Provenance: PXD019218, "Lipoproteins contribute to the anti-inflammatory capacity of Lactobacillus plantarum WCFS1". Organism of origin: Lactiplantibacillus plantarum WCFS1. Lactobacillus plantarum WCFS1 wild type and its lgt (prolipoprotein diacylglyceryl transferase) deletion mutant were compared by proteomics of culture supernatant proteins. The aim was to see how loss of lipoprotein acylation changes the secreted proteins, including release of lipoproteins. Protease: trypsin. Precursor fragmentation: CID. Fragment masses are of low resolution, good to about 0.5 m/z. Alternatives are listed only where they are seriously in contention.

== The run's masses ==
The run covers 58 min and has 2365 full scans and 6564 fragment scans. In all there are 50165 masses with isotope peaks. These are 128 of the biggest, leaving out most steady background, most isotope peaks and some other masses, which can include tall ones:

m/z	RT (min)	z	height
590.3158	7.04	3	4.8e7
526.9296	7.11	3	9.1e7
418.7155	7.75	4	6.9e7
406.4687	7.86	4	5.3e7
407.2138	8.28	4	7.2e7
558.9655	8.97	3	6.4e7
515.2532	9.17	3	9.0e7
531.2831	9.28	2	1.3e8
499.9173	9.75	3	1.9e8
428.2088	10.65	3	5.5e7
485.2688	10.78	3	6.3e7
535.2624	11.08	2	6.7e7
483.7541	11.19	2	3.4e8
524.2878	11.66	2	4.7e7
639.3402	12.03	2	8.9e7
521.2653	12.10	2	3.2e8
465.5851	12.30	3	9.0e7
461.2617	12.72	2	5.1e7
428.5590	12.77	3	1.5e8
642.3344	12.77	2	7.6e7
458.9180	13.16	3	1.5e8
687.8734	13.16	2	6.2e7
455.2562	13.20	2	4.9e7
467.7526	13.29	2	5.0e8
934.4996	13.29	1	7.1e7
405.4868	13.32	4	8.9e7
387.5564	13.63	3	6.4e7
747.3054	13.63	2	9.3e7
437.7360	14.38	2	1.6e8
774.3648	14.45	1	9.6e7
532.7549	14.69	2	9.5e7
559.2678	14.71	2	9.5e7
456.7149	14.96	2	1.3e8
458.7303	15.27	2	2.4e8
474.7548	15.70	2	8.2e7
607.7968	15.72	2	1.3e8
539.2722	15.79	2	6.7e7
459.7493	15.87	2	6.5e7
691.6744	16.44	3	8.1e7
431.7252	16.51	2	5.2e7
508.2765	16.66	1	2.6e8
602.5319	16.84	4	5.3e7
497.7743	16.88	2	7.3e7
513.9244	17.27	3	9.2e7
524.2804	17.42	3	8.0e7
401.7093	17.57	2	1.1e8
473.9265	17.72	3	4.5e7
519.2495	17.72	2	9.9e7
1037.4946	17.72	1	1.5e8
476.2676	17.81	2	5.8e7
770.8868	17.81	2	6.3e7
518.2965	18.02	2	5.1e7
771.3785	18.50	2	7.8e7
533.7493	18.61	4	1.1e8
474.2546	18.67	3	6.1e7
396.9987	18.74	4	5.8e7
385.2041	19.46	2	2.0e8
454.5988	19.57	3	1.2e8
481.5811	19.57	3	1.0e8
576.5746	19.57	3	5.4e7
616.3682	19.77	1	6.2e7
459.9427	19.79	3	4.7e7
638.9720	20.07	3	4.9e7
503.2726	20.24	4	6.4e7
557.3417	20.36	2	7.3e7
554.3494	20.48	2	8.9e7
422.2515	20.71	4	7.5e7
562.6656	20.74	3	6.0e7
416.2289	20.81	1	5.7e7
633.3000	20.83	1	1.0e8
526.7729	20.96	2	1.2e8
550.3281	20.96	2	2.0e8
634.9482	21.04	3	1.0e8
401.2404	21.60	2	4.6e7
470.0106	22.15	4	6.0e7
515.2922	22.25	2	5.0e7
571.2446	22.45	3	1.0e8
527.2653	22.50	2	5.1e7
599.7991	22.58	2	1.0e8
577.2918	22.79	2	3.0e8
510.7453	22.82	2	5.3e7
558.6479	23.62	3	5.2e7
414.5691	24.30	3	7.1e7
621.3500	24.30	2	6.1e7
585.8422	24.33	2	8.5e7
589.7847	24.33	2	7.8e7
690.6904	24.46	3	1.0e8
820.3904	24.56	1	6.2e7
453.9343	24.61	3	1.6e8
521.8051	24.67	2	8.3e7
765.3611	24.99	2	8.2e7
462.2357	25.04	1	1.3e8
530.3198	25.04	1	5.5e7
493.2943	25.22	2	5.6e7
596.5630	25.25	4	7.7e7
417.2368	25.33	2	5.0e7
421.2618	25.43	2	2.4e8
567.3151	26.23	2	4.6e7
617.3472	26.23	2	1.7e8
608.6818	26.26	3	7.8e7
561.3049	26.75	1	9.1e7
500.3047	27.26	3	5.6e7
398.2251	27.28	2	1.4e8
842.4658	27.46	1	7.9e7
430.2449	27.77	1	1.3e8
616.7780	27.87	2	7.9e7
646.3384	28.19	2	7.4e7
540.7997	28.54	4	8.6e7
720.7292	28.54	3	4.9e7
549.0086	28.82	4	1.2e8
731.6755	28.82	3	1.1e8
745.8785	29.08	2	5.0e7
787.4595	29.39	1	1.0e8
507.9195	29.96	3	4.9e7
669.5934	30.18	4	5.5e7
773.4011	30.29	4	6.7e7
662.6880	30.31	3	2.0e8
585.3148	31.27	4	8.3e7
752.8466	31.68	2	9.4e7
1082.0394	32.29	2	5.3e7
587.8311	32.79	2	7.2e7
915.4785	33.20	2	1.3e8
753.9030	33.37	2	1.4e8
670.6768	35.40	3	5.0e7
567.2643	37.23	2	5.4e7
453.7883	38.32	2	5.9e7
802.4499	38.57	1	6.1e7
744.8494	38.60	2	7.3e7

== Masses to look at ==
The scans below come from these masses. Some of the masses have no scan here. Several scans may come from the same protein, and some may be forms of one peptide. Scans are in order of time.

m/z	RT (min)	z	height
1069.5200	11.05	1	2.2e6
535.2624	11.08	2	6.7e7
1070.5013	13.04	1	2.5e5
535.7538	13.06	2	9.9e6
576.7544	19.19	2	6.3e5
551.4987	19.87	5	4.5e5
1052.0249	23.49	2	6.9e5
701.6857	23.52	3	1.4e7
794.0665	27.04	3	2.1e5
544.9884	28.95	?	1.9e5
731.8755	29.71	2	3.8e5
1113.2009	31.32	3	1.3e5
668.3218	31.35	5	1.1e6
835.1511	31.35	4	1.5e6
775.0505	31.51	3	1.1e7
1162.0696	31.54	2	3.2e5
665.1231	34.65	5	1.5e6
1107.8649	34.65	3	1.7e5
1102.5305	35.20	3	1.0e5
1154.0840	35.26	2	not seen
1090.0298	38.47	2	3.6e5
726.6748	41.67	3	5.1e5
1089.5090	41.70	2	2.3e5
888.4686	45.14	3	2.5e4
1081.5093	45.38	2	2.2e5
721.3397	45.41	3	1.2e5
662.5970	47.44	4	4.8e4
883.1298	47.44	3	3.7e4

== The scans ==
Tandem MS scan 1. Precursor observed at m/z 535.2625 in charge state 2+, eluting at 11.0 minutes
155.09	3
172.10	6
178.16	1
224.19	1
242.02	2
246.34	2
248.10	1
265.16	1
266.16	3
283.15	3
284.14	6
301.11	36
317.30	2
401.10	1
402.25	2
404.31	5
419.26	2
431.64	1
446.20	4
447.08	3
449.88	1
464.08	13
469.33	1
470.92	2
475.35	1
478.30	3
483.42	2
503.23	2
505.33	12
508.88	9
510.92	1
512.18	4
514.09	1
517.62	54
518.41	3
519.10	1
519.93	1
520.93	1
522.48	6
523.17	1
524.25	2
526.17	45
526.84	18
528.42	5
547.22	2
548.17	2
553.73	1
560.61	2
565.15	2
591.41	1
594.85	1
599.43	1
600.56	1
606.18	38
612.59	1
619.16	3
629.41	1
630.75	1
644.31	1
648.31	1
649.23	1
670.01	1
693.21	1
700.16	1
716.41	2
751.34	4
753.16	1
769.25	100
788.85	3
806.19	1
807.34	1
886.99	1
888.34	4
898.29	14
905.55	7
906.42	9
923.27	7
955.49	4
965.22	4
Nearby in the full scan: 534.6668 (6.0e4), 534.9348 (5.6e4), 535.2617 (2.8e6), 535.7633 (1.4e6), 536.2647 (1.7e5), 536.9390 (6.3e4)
Peptide call: NGEYTTSAVK
ID confidence: firm, 99%
Protein: Foldase protein PrsA 1 (prsA1, Q88X05)
Explained peaks:
m/z 155.09: b2-NH3
m/z 172.10: b2
m/z 283.15: b3-H2O
m/z 284.14: b3-NH3
m/z 301.11: b3
m/z 404.31: y4
m/z 446.20: b4-H2O
m/z 464.08: b4
m/z 478.30: y9²⁺
m/z 505.33: y5
m/z 526.17: p-H2O²⁺
m/z 548.17: b5-NH3
m/z 606.18: y6
m/z 751.34: y7-H2O
m/z 769.25: y7
m/z 898.29: y8
m/z 905.55: b9-H2O
m/z 906.42: b9-NH3
m/z 923.27: b9
m/z 955.49: y9

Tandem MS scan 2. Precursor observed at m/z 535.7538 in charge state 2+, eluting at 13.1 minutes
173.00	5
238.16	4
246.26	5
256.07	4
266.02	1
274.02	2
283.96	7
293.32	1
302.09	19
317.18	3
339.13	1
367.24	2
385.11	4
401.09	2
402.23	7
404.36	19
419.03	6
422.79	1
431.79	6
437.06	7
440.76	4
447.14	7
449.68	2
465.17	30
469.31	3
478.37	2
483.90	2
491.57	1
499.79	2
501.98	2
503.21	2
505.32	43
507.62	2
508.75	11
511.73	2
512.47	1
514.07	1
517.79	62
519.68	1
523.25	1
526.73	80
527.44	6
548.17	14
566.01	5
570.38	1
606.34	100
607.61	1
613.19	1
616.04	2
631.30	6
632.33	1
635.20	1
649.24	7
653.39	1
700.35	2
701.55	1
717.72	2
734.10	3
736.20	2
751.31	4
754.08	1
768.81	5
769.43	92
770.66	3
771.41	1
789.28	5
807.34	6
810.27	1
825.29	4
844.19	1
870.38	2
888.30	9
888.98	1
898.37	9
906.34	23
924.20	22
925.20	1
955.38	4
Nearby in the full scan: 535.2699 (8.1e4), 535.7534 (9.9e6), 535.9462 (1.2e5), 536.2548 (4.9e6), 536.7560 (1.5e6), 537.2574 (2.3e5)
Compared with scan 1, the neutral mass is about 0.98 Da heavier. Shared peaks include scan 1's y4, y5, y6, y7, y8, y9 and y9²⁺.
Peptide call: N[Deamidated]GEYTTSAVK
ID confidence: firm, 99%
Protein: Foldase protein PrsA 1 (prsA1, Q88X05)
Explained peaks:
m/z 173.00: b2
m/z 246.26: y2
m/z 274.02: a3
m/z 302.09: b3
m/z 317.18: y3
m/z 404.36: y4
m/z 447.14: b4-H2O
m/z 465.17: b4
m/z 478.37: y9²⁺
m/z 505.32: y5
m/z 526.73: p-H2O²⁺
m/z 548.17: b5-H2O
m/z 606.34: y6
m/z 649.24: b6-H2O
m/z 751.31: y7-H2O
m/z 769.43: y7
m/z 807.34: b8-H2O
m/z 825.29: b8
m/z 898.37: y8
m/z 906.34: b9-H2O
m/z 924.20: b9
m/z 925.20: b9 M+1
m/z 955.38: y9

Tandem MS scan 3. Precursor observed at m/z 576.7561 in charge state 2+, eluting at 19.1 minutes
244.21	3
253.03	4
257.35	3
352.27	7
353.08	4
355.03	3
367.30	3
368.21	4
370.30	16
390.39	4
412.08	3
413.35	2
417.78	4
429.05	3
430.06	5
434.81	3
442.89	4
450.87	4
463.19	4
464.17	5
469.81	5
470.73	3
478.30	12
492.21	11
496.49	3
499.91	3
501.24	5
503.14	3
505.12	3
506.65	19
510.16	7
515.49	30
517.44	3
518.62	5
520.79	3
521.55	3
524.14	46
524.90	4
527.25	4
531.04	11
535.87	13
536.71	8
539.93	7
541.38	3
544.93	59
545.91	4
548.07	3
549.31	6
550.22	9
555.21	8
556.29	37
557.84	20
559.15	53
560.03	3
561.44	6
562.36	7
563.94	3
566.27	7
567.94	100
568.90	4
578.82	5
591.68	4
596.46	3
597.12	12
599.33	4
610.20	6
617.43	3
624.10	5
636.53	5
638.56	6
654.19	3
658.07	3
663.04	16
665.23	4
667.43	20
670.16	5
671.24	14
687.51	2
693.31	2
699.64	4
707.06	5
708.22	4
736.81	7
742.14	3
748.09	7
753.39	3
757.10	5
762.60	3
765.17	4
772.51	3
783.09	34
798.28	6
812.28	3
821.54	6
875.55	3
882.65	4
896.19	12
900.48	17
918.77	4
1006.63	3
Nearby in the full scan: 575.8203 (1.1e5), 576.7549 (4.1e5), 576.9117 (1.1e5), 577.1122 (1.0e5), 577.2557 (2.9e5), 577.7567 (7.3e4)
Peptide call: KQIWDNDM[Oxidation]S
ID confidence: firm, 99%
Protein: Foldase protein PrsA 1 (prsA1, Q88X05)
Explained peaks:
m/z 253.03: y2
m/z 352.27: b3-H2O
m/z 370.30: b3
m/z 524.14: b8²⁺
m/z 556.29: b4
m/z 567.94: p-H2O²⁺
m/z 597.12: y5
m/z 671.24: b5
m/z 765.17: y6-H2O
m/z 783.09: y6
m/z 896.19: y7
m/z 900.48: b7

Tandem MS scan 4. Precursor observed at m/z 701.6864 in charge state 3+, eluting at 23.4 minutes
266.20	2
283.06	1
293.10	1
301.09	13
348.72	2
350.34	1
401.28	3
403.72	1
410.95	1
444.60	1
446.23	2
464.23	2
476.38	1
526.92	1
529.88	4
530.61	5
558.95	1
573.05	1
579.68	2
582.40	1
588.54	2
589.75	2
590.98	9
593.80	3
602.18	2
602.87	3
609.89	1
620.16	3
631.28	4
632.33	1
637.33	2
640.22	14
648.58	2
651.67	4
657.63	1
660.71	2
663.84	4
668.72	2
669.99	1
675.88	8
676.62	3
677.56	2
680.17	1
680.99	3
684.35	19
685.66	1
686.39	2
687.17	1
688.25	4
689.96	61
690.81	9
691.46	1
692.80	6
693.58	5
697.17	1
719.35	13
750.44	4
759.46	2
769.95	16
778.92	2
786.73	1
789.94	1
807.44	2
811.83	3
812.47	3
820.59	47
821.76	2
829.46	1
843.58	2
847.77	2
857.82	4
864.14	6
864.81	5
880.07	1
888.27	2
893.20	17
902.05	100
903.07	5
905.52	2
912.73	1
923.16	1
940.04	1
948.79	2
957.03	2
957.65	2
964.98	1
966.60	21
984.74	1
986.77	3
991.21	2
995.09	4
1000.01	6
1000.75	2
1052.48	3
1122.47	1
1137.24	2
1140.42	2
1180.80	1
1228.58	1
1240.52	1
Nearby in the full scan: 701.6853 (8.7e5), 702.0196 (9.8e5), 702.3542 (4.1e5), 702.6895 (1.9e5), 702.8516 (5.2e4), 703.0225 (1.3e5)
Peptide call: NGEYTTSAVKTSNGYEIIR
ID confidence: firm, 99%
Protein: Foldase protein PrsA 1 (prsA1, Q88X05)
Explained peaks:
m/z 301.09: b3
m/z 401.28: y3
m/z 446.23: b4-H2O
m/z 530.61: y4
m/z 590.98: y10²⁺
m/z 640.22: y11²⁺
m/z 675.88: y12²⁺
m/z 719.35: y13²⁺
m/z 750.44: y6
m/z 769.95: y14²⁺
m/z 807.44: b8-NH3
m/z 820.59: y15²⁺
m/z 893.20: y16-H2O²⁺
m/z 902.05: y16²⁺
m/z 905.52: b9-H2O
m/z 966.60: y17²⁺
m/z 995.09: y18²⁺
m/z 1052.48: y9

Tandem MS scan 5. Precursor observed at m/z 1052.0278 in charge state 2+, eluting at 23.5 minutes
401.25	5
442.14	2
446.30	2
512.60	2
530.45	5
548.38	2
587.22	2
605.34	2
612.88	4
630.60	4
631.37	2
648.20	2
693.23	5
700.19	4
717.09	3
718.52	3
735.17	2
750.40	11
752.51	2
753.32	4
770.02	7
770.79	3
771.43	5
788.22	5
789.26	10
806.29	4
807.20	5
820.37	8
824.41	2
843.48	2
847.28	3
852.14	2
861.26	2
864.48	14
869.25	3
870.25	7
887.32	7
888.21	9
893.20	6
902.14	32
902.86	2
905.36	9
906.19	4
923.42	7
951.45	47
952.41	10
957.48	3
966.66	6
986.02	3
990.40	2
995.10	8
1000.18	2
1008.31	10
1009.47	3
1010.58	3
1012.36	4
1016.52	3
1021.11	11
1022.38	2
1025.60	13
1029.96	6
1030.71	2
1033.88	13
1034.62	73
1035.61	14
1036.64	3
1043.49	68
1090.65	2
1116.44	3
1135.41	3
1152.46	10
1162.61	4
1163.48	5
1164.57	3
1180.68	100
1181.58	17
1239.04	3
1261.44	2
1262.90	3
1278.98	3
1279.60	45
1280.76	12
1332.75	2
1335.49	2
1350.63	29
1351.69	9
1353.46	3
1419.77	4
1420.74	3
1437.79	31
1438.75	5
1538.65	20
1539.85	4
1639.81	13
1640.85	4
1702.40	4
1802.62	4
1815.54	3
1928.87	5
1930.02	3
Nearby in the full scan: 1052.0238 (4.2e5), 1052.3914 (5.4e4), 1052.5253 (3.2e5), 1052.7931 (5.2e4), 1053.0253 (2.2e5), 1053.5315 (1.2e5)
The same neutral mass as scan 4, at another charge and at about the same time. The peaks in common include scan 4's y3, y4, y6, y14²⁺, y15²⁺, y16²⁺ and y18²⁺.
Peptide call: NGEYTTSAVKTSNGYEIIR
ID confidence: firm, 99%
Protein: Foldase protein PrsA 1 (prsA1, Q88X05)
Explained peaks:
m/z 401.25: y3
m/z 446.30: b4-H2O
m/z 530.45: y4
m/z 648.20: b6-H2O
m/z 693.23: y5
m/z 735.17: b7-H2O
m/z 750.40: y6
m/z 753.32: b7
m/z 770.02: y14²⁺
m/z 806.29: b8-H2O
m/z 807.20: b8-NH3
m/z 820.37: y15²⁺
m/z 824.41: b8
m/z 864.48: y7
m/z 902.14: y16²⁺
m/z 905.36: b9-H2O
m/z 906.19: b9-H2O M+1
m/z 923.42: b9
m/z 951.45: y8
m/z 952.41: y8 M+1
m/z 995.10: y18²⁺
m/z 1135.41: b11-NH3
m/z 1152.46: b11
m/z 1162.61: y10-H2O
m/z 1163.48: y10-NH3
m/z 1164.57: y10-NH3 M+1
m/z 1180.68: y10
m/z 1181.58: y10 M+1
m/z 1279.60: y11
m/z 1280.76: y11 M+1
m/z 1332.75: y12-H2O
m/z 1335.49: b13-H2O
m/z 1350.63: y12
m/z 1351.69: y12 M+1
m/z 1353.46: b13
m/z 1419.77: y13-H2O
m/z 1437.79: y13
m/z 1438.75: y13 M+1
m/z 1538.65: y14
m/z 1639.81: y15
m/z 1640.85: y15 M+1
m/z 1928.87: b18
m/z 1930.02: b18 M+1

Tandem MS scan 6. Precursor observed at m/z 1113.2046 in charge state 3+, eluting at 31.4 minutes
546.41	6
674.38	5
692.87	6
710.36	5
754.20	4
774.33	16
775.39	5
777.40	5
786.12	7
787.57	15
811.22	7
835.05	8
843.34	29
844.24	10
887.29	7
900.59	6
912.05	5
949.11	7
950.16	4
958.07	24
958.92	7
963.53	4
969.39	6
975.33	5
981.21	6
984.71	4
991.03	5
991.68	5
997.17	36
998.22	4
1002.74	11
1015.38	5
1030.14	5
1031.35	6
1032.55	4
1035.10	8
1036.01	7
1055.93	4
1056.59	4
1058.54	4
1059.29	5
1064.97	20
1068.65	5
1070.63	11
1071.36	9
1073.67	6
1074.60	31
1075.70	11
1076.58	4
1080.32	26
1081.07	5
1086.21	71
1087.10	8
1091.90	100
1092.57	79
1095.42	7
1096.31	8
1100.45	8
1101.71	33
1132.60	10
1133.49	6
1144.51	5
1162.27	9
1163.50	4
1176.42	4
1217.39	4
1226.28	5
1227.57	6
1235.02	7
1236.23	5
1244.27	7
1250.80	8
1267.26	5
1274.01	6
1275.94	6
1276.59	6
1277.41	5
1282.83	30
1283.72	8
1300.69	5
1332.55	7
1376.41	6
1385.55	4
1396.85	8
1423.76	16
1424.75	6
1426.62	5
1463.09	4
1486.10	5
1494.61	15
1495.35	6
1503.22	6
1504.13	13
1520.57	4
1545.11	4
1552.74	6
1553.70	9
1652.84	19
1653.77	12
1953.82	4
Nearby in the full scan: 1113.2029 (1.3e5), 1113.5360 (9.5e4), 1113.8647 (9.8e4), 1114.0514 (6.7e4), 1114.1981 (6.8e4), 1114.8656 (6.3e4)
Peptide call: M[Oxidation]SDHTADLKKQIWDNDM[Oxidation]SDSTVLQNVVSK
ID confidence: firm, 98%
Protein: Foldase protein PrsA 1 (prsA1, Q88X05)
Explained peaks:
m/z 546.41: y5
m/z 674.38: y6
m/z 692.87: b12²⁺
m/z 774.33: b7
m/z 775.39: b7 M+1
m/z 787.57: y7
m/z 843.34: b14²⁺
m/z 900.59: b15²⁺
m/z 958.07: b16²⁺
m/z 997.17: y26³⁺
m/z 1002.74: b26³⁺
m/z 1074.60: y10
m/z 1075.70: y10 M+1
m/z 1132.60: b19²⁺
m/z 1162.27: y20²⁺
m/z 1226.28: y21²⁺
m/z 1282.83: y22²⁺
m/z 1396.85: b24²⁺
m/z 1423.76: y13
m/z 1424.75: y13 M+1
m/z 1503.22: b26²⁺
m/z 1553.70: b13-NH3
m/z 1652.84: y15
m/z 1653.77: y15 M+1

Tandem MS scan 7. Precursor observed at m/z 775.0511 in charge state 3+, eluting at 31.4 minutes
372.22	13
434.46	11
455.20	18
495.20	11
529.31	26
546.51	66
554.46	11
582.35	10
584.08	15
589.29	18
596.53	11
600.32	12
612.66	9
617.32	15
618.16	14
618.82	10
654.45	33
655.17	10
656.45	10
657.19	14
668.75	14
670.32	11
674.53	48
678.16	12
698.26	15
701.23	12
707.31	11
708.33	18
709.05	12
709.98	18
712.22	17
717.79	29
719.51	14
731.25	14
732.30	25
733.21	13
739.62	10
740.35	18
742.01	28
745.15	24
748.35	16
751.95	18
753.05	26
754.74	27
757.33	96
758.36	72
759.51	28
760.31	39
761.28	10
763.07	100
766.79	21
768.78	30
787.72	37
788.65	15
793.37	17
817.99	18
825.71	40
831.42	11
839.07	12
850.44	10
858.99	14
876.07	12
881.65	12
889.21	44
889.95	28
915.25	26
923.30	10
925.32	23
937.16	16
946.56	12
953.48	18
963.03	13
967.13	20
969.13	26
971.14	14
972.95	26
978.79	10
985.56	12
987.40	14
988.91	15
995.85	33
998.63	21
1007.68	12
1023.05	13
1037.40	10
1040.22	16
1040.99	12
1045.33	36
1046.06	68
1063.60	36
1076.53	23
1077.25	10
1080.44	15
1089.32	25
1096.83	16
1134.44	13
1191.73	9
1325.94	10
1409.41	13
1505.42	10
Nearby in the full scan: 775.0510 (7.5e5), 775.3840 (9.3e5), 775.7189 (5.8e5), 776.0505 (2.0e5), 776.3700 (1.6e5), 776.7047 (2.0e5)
Against scan 6, this peptide measures about 1014.46 Da lighter. Recurring here: scan 6's y5, y6 and y7. Shifted by that mass, divided by the ion's charge: that scan's b26²⁺ to 995.85 (b17²⁺ here).
Peptide call: KQIWDNDM[Oxidation]SDSTVLQNVVSK
ID confidence: firm, 98%
Protein: Foldase protein PrsA 1 (prsA1, Q88X05)
Explained peaks:
m/z 546.51: y5
m/z 654.45: b5-NH3
m/z 674.53: y6
m/z 719.51: b12²⁺
m/z 768.78: b13²⁺
m/z 787.72: y7
m/z 788.65: y7 M+1
m/z 825.71: b14²⁺
m/z 946.56: b16²⁺
m/z 995.85: b17²⁺
m/z 1089.32: b19²⁺ or y19-H2O²⁺

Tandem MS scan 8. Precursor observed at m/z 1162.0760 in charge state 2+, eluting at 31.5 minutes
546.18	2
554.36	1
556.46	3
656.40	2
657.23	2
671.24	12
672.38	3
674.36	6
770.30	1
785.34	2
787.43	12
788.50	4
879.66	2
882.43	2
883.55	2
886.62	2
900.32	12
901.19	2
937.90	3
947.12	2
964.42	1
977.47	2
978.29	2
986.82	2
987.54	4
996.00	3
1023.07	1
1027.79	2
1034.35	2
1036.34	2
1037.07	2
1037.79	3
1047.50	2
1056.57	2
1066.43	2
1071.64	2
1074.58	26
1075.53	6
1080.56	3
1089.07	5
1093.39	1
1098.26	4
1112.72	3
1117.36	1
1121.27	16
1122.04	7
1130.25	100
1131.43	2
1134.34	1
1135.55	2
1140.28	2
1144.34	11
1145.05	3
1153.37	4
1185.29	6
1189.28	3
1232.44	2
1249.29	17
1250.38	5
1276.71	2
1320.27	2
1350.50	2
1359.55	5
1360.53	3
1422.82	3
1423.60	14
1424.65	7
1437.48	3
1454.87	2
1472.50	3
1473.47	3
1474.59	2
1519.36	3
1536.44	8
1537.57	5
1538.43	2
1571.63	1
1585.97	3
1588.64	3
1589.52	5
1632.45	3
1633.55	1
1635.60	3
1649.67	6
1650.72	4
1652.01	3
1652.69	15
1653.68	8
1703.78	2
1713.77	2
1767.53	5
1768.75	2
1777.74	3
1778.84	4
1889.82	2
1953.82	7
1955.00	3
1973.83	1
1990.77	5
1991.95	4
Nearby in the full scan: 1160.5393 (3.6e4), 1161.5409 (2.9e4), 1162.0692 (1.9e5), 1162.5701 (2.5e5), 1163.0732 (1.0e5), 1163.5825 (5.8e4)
Same neutral mass as scan 7, in a different charge state and at about the same time. The peaks in common include that scan's y5, y6 and y7.
Peptide call: KQIWDNDM[Oxidation]SDSTVLQNVVSK
ID confidence: firm, 99%
Protein: Foldase protein PrsA 1 (prsA1, Q88X05)
Explained peaks:
m/z 546.18: y5
m/z 656.40: y6-H2O
m/z 657.23: y6-NH3
m/z 671.24: b5
m/z 672.38: b5 M+1
m/z 674.36: y6
m/z 787.43: y7
m/z 788.50: y7 M+1
m/z 882.43: b7-H2O
m/z 886.62: y8
m/z 900.32: b7
m/z 901.19: b7 M+1
m/z 977.47: y17²⁺
m/z 987.54: y9
m/z 1056.57: y10-H2O
m/z 1074.58: y10
m/z 1075.53: y10 M+1
m/z 1232.44: b10-NH3
m/z 1249.29: b10
m/z 1250.38: b10 M+1
m/z 1423.60: y13
m/z 1424.65: y13 M+1
m/z 1437.48: b12
m/z 1536.44: b13
m/z 1537.57: b13 M+1
m/z 1635.60: y15-NH3
m/z 1649.67: b14
m/z 1650.72: b14 M+1
m/z 1652.69: y15
m/z 1653.68: y15 M+1
m/z 1777.74: b15
m/z 1778.84: b15 M+1
m/z 1953.82: y17
m/z 1955.00: y17 M+1
m/z 1990.77: b17
m/z 1991.95: b17 M+1

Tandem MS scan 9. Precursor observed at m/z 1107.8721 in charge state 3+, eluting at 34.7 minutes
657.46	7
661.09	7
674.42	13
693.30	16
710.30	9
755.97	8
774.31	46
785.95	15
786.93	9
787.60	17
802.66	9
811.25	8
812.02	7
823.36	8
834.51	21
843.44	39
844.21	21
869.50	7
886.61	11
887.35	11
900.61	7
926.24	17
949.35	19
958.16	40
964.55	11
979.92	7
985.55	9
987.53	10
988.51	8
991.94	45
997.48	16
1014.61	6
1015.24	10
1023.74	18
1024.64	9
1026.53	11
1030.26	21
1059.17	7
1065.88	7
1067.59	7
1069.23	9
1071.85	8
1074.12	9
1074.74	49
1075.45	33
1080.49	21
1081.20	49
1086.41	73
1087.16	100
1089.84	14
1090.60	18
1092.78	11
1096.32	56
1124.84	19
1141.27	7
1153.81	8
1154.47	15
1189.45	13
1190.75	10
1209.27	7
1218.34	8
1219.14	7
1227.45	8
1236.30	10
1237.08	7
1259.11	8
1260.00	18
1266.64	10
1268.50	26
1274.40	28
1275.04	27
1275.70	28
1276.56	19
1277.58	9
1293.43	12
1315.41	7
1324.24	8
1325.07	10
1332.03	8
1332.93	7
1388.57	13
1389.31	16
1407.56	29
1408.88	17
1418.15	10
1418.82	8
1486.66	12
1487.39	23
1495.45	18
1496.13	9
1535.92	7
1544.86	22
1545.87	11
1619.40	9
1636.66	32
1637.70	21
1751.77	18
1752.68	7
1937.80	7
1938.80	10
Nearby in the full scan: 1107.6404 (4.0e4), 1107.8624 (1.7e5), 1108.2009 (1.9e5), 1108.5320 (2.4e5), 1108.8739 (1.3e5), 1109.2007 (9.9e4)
Compared with scan 6, this peptide measures about 16.00 Da lighter. Shared peaks include scan 6's b7, b14²⁺, b15²⁺, b16²⁺, y6, y7 and y10. Shifted by that mass, divided by the ion's charge: that scan's b19²⁺ to 1124.84, b24²⁺ to 1388.57, b26²⁺ to 1495.45, y13 to 1407.56, y15 to 1636.66.
Peptide call: M[Oxidation]SDHTADLKKQIWDNDMSDSTVLQNVVSK
ID confidence: firm, 99%
Protein: Foldase protein PrsA 1 (prsA1, Q88X05)
Explained peaks:
m/z 674.42: y6
m/z 774.31: b7
m/z 785.95: b13²⁺
m/z 787.60: y7
m/z 834.51: b14-H2O²⁺
m/z 843.44: b14²⁺
m/z 886.61: y8
m/z 887.35: b8
m/z 900.61: b15²⁺
m/z 926.24: b24³⁺
m/z 958.16: b16²⁺
m/z 987.53: y9
m/z 988.51: y9 M+1
m/z 991.94: y26³⁺
m/z 1015.24: b9
m/z 1074.74: y10
m/z 1089.84: y19²⁺
m/z 1124.84: b19²⁺
m/z 1154.47: y20²⁺
m/z 1189.45: y11
m/z 1218.34: y21²⁺ or b21²⁺
m/z 1259.11: b22-H2O²⁺
m/z 1268.50: b22²⁺
m/z 1275.04: y22²⁺
m/z 1315.41: b23-H2O²⁺
m/z 1332.03: y23²⁺
m/z 1388.57: b24²⁺
m/z 1407.56: y13
m/z 1418.15: y25²⁺
m/z 1495.45: b26²⁺
m/z 1544.86: b27²⁺
m/z 1636.66: y15
m/z 1637.70: y15 M+1
m/z 1751.77: y16
m/z 1752.68: y16 M+1
m/z 1937.80: y17
m/z 1938.80: y17 M+1

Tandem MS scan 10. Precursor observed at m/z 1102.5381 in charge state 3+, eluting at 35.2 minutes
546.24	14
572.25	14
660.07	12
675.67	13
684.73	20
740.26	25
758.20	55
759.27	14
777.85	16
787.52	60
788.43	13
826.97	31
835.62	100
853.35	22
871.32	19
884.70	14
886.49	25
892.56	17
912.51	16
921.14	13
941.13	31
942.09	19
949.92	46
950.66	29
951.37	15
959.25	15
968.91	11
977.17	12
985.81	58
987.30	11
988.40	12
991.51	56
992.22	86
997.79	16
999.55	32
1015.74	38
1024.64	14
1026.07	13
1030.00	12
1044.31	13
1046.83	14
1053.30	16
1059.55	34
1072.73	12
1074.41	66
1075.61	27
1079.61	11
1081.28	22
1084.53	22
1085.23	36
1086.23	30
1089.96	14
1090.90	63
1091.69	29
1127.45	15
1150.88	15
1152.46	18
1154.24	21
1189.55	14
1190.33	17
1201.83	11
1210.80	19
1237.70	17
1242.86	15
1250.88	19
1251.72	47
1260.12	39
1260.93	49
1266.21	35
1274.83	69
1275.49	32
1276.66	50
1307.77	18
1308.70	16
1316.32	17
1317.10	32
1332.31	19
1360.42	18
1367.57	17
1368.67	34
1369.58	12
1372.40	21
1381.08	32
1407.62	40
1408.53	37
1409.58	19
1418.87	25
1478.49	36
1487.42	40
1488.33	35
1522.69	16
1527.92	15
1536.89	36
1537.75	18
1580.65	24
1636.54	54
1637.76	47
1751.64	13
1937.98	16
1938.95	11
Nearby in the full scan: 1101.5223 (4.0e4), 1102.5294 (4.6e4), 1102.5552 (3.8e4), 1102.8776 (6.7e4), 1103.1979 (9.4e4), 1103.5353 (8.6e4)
Relative to scan 9, the neutral mass is about 16.00 Da lighter. Shared peaks include that scan's y15, y16, y17, y19²⁺, y20²⁺, y22²⁺, y23²⁺ and y26³⁺. Moved by the same mass, divided by the ion's charge: that scan's b7 to 758.20, b8 to 871.32, b9 to 999.55, b13²⁺ to 777.85, b14²⁺ to 835.62.
Peptide call: MSDHTADLKKQIWDNDMSDSTVLQNVVSK
ID confidence: firm, 99%
Protein: Foldase protein PrsA 1 (prsA1, Q88X05)
Explained peaks:
m/z 546.24: y5
m/z 572.25: b5
m/z 684.73: b12²⁺
m/z 740.26: b7-H2O
m/z 758.20: b7
m/z 759.27: b7 M+1
m/z 777.85: b13²⁺
m/z 787.52: y7
m/z 788.43: y7 M+1
m/z 835.62: b14²⁺
m/z 853.35: b8-H2O
m/z 871.32: b8
m/z 886.49: y8
m/z 892.56: b15²⁺
m/z 949.92: b16²⁺
m/z 991.51: y26³⁺
m/z 999.55: b9
m/z 1015.74: b17²⁺
m/z 1026.07: y18²⁺
m/z 1030.00: y27³⁺
m/z 1074.41: y10
m/z 1075.61: y10 M+1
m/z 1089.96: y19²⁺
m/z 1127.45: b10
m/z 1150.88: b20-H2O²⁺
m/z 1154.24: y20²⁺
m/z 1189.55: y11
m/z 1210.80: b21²⁺
m/z 1260.12: b22²⁺
m/z 1274.83: y22²⁺
m/z 1276.66: y12
m/z 1307.77: b23-H2O²⁺
m/z 1317.10: b23²⁺
m/z 1332.31: y23²⁺
m/z 1367.57: y24²⁺
m/z 1368.67: b12
m/z 1369.58: b12 M+1
m/z 1381.08: b24²⁺
m/z 1407.62: y13
m/z 1408.53: y13 M+1
m/z 1487.42: b26²⁺
m/z 1522.69: y14
m/z 1536.89: b27²⁺
m/z 1580.65: b28²⁺
m/z 1636.54: y15
m/z 1751.64: y16
m/z 1937.98: y17
m/z 1938.95: y17 M+1

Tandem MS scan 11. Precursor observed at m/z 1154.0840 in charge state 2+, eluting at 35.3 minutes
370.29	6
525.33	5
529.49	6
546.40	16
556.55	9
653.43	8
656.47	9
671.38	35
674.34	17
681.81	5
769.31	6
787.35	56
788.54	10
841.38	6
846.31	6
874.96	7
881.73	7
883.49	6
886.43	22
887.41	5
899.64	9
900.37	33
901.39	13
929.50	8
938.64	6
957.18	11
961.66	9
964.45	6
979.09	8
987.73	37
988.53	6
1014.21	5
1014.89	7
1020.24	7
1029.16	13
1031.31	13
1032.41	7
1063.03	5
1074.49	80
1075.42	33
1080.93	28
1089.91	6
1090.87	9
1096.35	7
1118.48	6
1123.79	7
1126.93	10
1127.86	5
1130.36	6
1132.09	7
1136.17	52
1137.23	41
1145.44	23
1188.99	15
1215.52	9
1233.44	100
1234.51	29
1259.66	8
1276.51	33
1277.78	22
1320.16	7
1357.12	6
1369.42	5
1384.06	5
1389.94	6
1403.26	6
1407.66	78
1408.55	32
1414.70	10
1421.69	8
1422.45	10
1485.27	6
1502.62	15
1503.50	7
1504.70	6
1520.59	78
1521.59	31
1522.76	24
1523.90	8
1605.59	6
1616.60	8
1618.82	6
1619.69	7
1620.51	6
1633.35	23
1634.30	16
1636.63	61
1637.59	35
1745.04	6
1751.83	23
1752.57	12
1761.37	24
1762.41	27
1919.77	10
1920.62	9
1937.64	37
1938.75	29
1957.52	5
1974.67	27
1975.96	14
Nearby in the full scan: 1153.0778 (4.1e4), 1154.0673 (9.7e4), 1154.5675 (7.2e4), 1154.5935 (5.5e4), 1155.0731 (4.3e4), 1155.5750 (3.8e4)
Compared with scan 7, this peptide measures about 15.98 Da lighter. Recurring here: that scan's y5, y6 and y7.
Peptide call: KQIWDNDMSDSTVLQNVVSK
ID confidence: good, 90%
Protein: Foldase protein PrsA 1 (prsA1, Q88X05)
Explained peaks:
m/z 370.29: b3
m/z 546.40: y5
m/z 653.43: b5-H2O
m/z 671.38: b5
m/z 674.34: y6
m/z 769.31: y7-H2O
m/z 787.35: y7
m/z 788.54: y7 M+1
m/z 883.49: b7-NH3
m/z 886.43: y8
m/z 887.41: y8 M+1
m/z 900.37: b7
m/z 901.39: b7 M+1
m/z 987.73: y9
m/z 988.53: y9 M+1
m/z 1014.21: b8-NH3
m/z 1031.31: b8
m/z 1032.41: b8 M+1
m/z 1074.49: y10
m/z 1075.42: y10 M+1
m/z 1080.93: b19²⁺ or y19-H2O²⁺
m/z 1089.91: y19²⁺
m/z 1118.48: b9
m/z 1215.52: b10-H2O
m/z 1233.44: b10
m/z 1234.51: b10 M+1
m/z 1259.66: y12-NH3
m/z 1276.51: y12
m/z 1407.66: y13
m/z 1408.55: y13 M+1
m/z 1421.69: b12
m/z 1502.62: b13-H2O
m/z 1520.59: b13
m/z 1521.59: b13 M+1
m/z 1605.59: a14
m/z 1616.60: b14-NH3
m/z 1618.82: y15-H2O
m/z 1636.63: y15
m/z 1637.59: y15 M+1
m/z 1751.83: y16
m/z 1919.77: y17-H2O
m/z 1920.62: y17-H2O M+1
m/z 1937.64: y17
m/z 1938.75: y17 M+1
m/z 1974.67: b17

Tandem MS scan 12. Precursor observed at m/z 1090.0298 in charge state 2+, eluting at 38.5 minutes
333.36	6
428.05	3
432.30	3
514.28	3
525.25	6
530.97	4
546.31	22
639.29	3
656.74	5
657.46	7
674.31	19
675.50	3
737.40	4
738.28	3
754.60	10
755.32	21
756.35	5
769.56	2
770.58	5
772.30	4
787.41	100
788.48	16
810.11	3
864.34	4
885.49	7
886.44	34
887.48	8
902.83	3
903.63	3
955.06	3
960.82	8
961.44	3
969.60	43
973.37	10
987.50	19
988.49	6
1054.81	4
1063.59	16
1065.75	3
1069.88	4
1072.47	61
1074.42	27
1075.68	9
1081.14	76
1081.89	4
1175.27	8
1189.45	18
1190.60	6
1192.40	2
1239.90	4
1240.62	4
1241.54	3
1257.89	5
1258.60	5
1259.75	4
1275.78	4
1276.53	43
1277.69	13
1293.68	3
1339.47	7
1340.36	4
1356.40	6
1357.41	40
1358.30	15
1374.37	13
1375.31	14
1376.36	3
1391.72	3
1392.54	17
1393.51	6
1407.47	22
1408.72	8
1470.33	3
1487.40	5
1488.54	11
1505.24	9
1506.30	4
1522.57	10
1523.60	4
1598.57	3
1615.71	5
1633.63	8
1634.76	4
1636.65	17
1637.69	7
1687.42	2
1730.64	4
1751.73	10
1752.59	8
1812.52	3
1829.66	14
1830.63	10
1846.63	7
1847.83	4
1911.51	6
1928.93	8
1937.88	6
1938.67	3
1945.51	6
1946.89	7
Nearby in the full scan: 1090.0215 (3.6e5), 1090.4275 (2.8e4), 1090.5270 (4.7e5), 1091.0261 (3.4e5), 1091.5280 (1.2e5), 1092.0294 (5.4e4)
Against scan 11, this peptide measures about 128.11 Da lighter. Recurring here: scan 11's y8, y9, y10, y12, y13, y15, y16 and y17. Moved by the same mass: scan 11's b7 to 772.30 (b6 here), b13 to 1392.54 (b12 here), b17 to 1846.63 (b16 here).
Peptide call: QIWDNDMSDSTVLQNVVSK
ID confidence: firm, 99%
Protein: Foldase protein PrsA 1 (prsA1, Q88X05)
Explained peaks:
m/z 428.05: b3
m/z 432.30: y4
m/z 525.25: b4-H2O
m/z 546.31: y5
m/z 639.29: b5-H2O
m/z 674.31: y6
m/z 675.50: y6 M+1
m/z 755.32: b6-NH3
m/z 756.35: b6-NH3 M+1
m/z 772.30: b6
m/z 787.41: y7
m/z 788.48: y7 M+1
m/z 886.44: y8
m/z 887.48: y8 M+1
m/z 969.60: y17²⁺
m/z 973.37: b8-NH3
m/z 987.50: y9
m/z 988.49: y9 M+1
m/z 1074.42: y10
m/z 1081.14: p-H2O²⁺
m/z 1175.27: b10-NH3
m/z 1189.45: y11
m/z 1190.60: y11 M+1
m/z 1192.40: b10
m/z 1258.60: y12-H2O
m/z 1259.75: y12-H2O M+1
m/z 1276.53: y12
m/z 1277.69: y12 M+1
m/z 1374.37: b12-H2O
m/z 1375.31: b12-NH3
m/z 1376.36: b12-NH3 M+1
m/z 1392.54: b12
m/z 1393.51: b12 M+1
m/z 1407.47: y13
m/z 1488.54: b13-NH3
m/z 1522.57: y14
m/z 1523.60: y14 M+1
m/z 1615.71: b14-H2O
m/z 1633.63: b14
m/z 1634.76: b14 M+1
m/z 1636.65: y15
m/z 1637.69: y15 M+1
m/z 1730.64: b15-NH3
m/z 1751.73: y16
m/z 1752.59: y16 M+1
m/z 1829.66: b16-NH3
m/z 1830.63: b16-NH3 M+1
m/z 1846.63: b16
m/z 1928.93: b17-NH3
m/z 1937.88: y17

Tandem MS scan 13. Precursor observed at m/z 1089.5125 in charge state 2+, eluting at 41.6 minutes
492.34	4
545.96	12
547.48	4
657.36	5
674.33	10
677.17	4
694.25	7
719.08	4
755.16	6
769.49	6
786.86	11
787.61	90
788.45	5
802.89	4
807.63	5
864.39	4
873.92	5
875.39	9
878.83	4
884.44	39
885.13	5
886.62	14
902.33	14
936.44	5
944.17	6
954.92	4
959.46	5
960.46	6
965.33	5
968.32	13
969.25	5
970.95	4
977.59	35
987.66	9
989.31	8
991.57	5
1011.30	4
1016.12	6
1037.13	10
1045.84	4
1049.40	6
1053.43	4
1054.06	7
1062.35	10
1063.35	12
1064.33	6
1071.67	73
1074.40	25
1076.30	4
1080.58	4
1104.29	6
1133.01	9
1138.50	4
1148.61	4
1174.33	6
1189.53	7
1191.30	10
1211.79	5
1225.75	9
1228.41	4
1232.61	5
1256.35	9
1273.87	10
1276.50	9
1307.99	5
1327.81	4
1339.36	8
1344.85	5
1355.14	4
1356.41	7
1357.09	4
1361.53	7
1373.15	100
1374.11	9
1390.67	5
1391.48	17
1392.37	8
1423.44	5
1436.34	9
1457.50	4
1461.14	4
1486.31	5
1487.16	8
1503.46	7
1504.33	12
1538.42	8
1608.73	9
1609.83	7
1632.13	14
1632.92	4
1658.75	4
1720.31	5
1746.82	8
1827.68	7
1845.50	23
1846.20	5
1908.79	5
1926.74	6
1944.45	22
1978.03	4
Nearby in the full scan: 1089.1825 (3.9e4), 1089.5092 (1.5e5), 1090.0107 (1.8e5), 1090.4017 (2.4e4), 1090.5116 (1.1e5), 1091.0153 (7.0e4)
Compared with scan 12, the neutral mass is about 1.03 Da lighter. Recurring here: that scan's y5, y6, y7, y8, y9, y10, y11 and y12.
Peptide call: [Gln->pyro-Glu]-QIWDNDM[Oxidation]SDSTVLQNVVSK
ID confidence: firm, 99%
Protein: Foldase protein PrsA 1 (prsA1, Q88X05)
Explained peaks:
m/z 545.96: y5
m/z 674.33: y6
m/z 755.16: b6
m/z 787.61: y7
m/z 788.45: y7 M+1
m/z 875.39: y16-H2O²⁺
m/z 884.44: y16²⁺
m/z 885.13: b7-NH3
m/z 886.62: y8
m/z 902.33: b7
m/z 968.32: y17-H2O²⁺
m/z 977.59: y17²⁺
m/z 987.66: y9
m/z 989.31: b8
m/z 1074.40: y10
m/z 1076.30: a9
m/z 1104.29: b9
m/z 1174.33: b10-NH3
m/z 1189.53: y11
m/z 1191.30: b10
m/z 1276.50: y12
m/z 1391.48: b12
m/z 1392.37: b12 M+1
m/z 1504.33: b13
m/z 1827.68: b16-H2O
m/z 1845.50: b16
m/z 1926.74: b17-H2O

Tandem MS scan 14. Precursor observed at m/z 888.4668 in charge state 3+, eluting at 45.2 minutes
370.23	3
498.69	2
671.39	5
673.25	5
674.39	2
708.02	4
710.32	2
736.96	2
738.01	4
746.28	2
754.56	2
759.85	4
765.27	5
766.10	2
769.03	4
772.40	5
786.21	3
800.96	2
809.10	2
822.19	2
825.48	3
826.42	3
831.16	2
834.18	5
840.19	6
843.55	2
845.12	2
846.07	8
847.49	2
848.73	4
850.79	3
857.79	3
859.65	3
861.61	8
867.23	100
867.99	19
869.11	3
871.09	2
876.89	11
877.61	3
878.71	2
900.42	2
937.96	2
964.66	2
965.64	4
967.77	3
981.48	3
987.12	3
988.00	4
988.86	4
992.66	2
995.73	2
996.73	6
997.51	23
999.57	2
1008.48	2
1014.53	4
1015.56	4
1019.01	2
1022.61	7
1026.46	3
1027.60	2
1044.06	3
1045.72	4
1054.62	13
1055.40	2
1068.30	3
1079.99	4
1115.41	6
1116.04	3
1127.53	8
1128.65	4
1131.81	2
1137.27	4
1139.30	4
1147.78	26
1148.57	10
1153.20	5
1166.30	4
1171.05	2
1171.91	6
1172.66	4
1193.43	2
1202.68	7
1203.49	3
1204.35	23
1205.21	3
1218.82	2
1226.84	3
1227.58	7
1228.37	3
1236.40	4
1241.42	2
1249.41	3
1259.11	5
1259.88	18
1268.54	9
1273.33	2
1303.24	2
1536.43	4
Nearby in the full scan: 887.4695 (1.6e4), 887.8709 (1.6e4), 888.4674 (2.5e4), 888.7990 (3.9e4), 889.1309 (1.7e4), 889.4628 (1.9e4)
Against scan 8, this peptide measures about 340.24 Da heavier. Recurring here: that scan's b10 and b13. Shifted by that mass, divided by the ion's charge: that scan's y6 to 1014.53 (y9 here), y7 to 1127.53 (y10 here), y17²⁺ to 1147.78 (y20²⁺ here).
Peptide call: KQIWDNDM[Oxidation]SDSTVLQNVVSKVLK
ID confidence: firm, 99%
Protein: Foldase protein PrsA 1 (prsA1, Q88X05)
Explained peaks:
m/z 370.23: b3
m/z 673.25: y6
m/z 674.39: y6 M+1
m/z 772.40: y7
m/z 997.51: y9-NH3 or y18²⁺
m/z 1014.53: y9
m/z 1054.62: y19²⁺
m/z 1127.53: y10
m/z 1128.65: y10 M+1
m/z 1147.78: y20²⁺
m/z 1204.35: y21²⁺
m/z 1249.41: b10
m/z 1259.88: y22-NH3²⁺
m/z 1268.54: y22²⁺
m/z 1536.43: b13

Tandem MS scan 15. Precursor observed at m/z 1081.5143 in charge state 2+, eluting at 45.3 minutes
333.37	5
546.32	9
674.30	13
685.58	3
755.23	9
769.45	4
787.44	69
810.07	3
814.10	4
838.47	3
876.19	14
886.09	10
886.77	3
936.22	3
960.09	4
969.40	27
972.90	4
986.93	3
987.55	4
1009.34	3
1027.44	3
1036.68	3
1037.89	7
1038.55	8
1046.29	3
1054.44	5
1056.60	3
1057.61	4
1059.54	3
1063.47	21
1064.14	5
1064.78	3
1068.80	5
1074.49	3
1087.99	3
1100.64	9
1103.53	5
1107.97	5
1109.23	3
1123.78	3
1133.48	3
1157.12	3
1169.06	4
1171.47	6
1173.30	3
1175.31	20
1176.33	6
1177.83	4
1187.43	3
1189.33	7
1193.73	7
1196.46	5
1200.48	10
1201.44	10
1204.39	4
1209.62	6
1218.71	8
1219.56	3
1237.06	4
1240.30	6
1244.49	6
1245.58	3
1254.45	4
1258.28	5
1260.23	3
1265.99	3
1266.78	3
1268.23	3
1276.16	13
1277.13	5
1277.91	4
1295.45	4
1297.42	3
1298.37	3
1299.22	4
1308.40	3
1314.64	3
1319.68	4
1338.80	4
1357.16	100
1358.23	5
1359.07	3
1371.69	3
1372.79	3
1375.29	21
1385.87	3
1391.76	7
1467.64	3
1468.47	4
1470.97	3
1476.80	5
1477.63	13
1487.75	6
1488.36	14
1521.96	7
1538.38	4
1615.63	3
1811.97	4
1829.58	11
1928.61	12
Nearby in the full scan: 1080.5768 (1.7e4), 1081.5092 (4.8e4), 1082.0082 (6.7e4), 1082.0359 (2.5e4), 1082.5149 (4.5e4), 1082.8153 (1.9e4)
Relative to scan 13, the neutral mass is about 16.00 Da lighter. Shared peaks include scan 13's b6, y5, y6, y7, y10 and y11. Moved by the same mass: scan 13's b7 to 886.09, b10 to 1175.31, b12 to 1375.29, b13 to 1488.36, b16 to 1829.58.
Peptide call: [Gln->pyro-Glu]-QIWDNDMSDSTVLQNVVSK
ID confidence: firm, 99%
Protein: Foldase protein PrsA 1 (prsA1, Q88X05)
Explained peaks:
m/z 546.32: y5
m/z 674.30: y6
m/z 755.23: b6
m/z 787.44: y7
m/z 876.19: y16²⁺
m/z 886.09: b7
m/z 969.40: y17²⁺ or y9-H2O
m/z 1074.49: y10
m/z 1157.12: b10-H2O
m/z 1171.47: y11-H2O
m/z 1175.31: b10
m/z 1176.33: b10 M+1
m/z 1189.33: y11
m/z 1258.28: b11-H2O
m/z 1276.16: b11
m/z 1277.13: b11 M+1
m/z 1357.16: b12-H2O
m/z 1375.29: b12
m/z 1488.36: b13
m/z 1829.58: b16
m/z 1928.61: b17

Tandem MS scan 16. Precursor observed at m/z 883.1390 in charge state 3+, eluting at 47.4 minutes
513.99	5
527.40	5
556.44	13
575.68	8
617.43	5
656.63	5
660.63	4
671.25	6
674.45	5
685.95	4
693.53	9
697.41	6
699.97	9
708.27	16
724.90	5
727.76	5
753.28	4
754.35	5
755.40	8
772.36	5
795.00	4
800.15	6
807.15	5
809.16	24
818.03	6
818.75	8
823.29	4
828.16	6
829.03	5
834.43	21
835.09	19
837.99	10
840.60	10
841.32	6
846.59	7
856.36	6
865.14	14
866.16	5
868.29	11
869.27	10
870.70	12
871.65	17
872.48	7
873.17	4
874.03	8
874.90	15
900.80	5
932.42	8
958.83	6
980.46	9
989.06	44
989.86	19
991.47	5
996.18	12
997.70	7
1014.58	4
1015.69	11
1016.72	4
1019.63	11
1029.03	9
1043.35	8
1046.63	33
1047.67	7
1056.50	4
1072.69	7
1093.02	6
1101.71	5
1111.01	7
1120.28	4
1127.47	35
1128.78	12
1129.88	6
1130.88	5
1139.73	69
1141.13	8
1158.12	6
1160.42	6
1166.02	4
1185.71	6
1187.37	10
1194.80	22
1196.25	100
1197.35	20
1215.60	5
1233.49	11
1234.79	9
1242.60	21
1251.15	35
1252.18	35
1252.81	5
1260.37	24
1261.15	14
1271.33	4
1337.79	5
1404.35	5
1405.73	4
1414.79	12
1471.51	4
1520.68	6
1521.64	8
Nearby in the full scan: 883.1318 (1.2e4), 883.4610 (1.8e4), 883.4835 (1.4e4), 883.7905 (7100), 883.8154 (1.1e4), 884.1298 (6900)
Compared with scan 14, this peptide measures about 15.98 Da lighter. Recurring here: scan 14's y7, y9 and y10. Shifted by that mass, divided by the ion's charge: scan 14's b10 to 1233.49, b13 to 1520.68, y19²⁺ to 1046.63, y20²⁺ to 1139.73, y21²⁺ to 1196.25.
Peptide call: KQIWDNDMSDSTVLQNVVSKVLK
ID confidence: firm, 99%
Protein: Foldase protein PrsA 1 (prsA1, Q88X05)
Explained peaks:
m/z 556.44: b4 or y5-H2O
m/z 671.25: b5
m/z 708.27: y13²⁺
m/z 772.36: y7
m/z 809.16: y15²⁺
m/z 834.43: b22³⁺ or y22-H2O³⁺
m/z 840.60: y22³⁺
m/z 874.90: y16²⁺
m/z 989.06: y18²⁺
m/z 1014.58: y9
m/z 1046.63: y19²⁺
m/z 1127.47: y10
m/z 1139.73: y20²⁺
m/z 1194.80: b21²⁺
m/z 1196.25: y21²⁺
m/z 1233.49: b10
m/z 1251.15: b22²⁺
m/z 1260.37: y22²⁺
m/z 1414.79: y13
m/z 1520.68: b13

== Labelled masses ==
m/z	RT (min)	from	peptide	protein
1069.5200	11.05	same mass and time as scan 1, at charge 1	NGEYTTSAVK	prsA1
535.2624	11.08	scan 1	NGEYTTSAVK	prsA1
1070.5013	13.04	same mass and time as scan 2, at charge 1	N[Deamidated]GEYTTSAVK	prsA1
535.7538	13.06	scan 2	N[Deamidated]GEYTTSAVK	prsA1
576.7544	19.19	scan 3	KQIWDNDM[Oxidation]S	prsA1
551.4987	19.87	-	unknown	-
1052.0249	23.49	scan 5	NGEYTTSAVKTSNGYEIIR	prsA1
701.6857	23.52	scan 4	NGEYTTSAVKTSNGYEIIR	prsA1
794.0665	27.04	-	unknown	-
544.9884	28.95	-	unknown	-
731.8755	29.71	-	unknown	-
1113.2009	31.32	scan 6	M[Oxidation]SDHTADLKKQIWDNDM[Oxidation]SDSTVLQNVVSK	prsA1
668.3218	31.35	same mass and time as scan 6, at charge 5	M[Oxidation]SDHTADLKKQIWDNDM[Oxidation]SDSTVLQNVVSK	prsA1
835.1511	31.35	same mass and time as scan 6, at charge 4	M[Oxidation]SDHTADLKKQIWDNDM[Oxidation]SDSTVLQNVVSK	prsA1
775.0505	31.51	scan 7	KQIWDNDM[Oxidation]SDSTVLQNVVSK	prsA1
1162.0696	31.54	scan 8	KQIWDNDM[Oxidation]SDSTVLQNVVSK	prsA1
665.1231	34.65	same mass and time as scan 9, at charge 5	M[Oxidation]SDHTADLKKQIWDNDMSDSTVLQNVVSK	prsA1
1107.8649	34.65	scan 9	M[Oxidation]SDHTADLKKQIWDNDMSDSTVLQNVVSK	prsA1
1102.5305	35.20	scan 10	MSDHTADLKKQIWDNDMSDSTVLQNVVSK	prsA1
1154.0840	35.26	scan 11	KQIWDNDMSDSTVLQNVVSK	prsA1
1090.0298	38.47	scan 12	QIWDNDMSDSTVLQNVVSK	prsA1
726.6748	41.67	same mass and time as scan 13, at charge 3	[Gln->pyro-Glu]-QIWDNDM[Oxidation]SDSTVLQNVVSK	prsA1
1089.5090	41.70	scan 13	[Gln->pyro-Glu]-QIWDNDM[Oxidation]SDSTVLQNVVSK	prsA1
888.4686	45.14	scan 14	KQIWDNDM[Oxidation]SDSTVLQNVVSKVLK	prsA1
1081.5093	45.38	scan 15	[Gln->pyro-Glu]-QIWDNDMSDSTVLQNVVSK	prsA1
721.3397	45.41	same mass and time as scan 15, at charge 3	[Gln->pyro-Glu]-QIWDNDMSDSTVLQNVVSK	prsA1
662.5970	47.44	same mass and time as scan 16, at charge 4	KQIWDNDMSDSTVLQNVVSKVLK	prsA1
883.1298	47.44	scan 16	KQIWDNDMSDSTVLQNVVSKVLK	prsA1

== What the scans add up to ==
- Scans 1, 2, 3, 4, 5, 6, 7, 8, 9, 10, 11, 12, 13, 14, 15 and 16: 7 peptides of Foldase protein PrsA 1 (prsA1, Q88X05). These scans cover residues 211-229 and 239-270 of its 298 residues.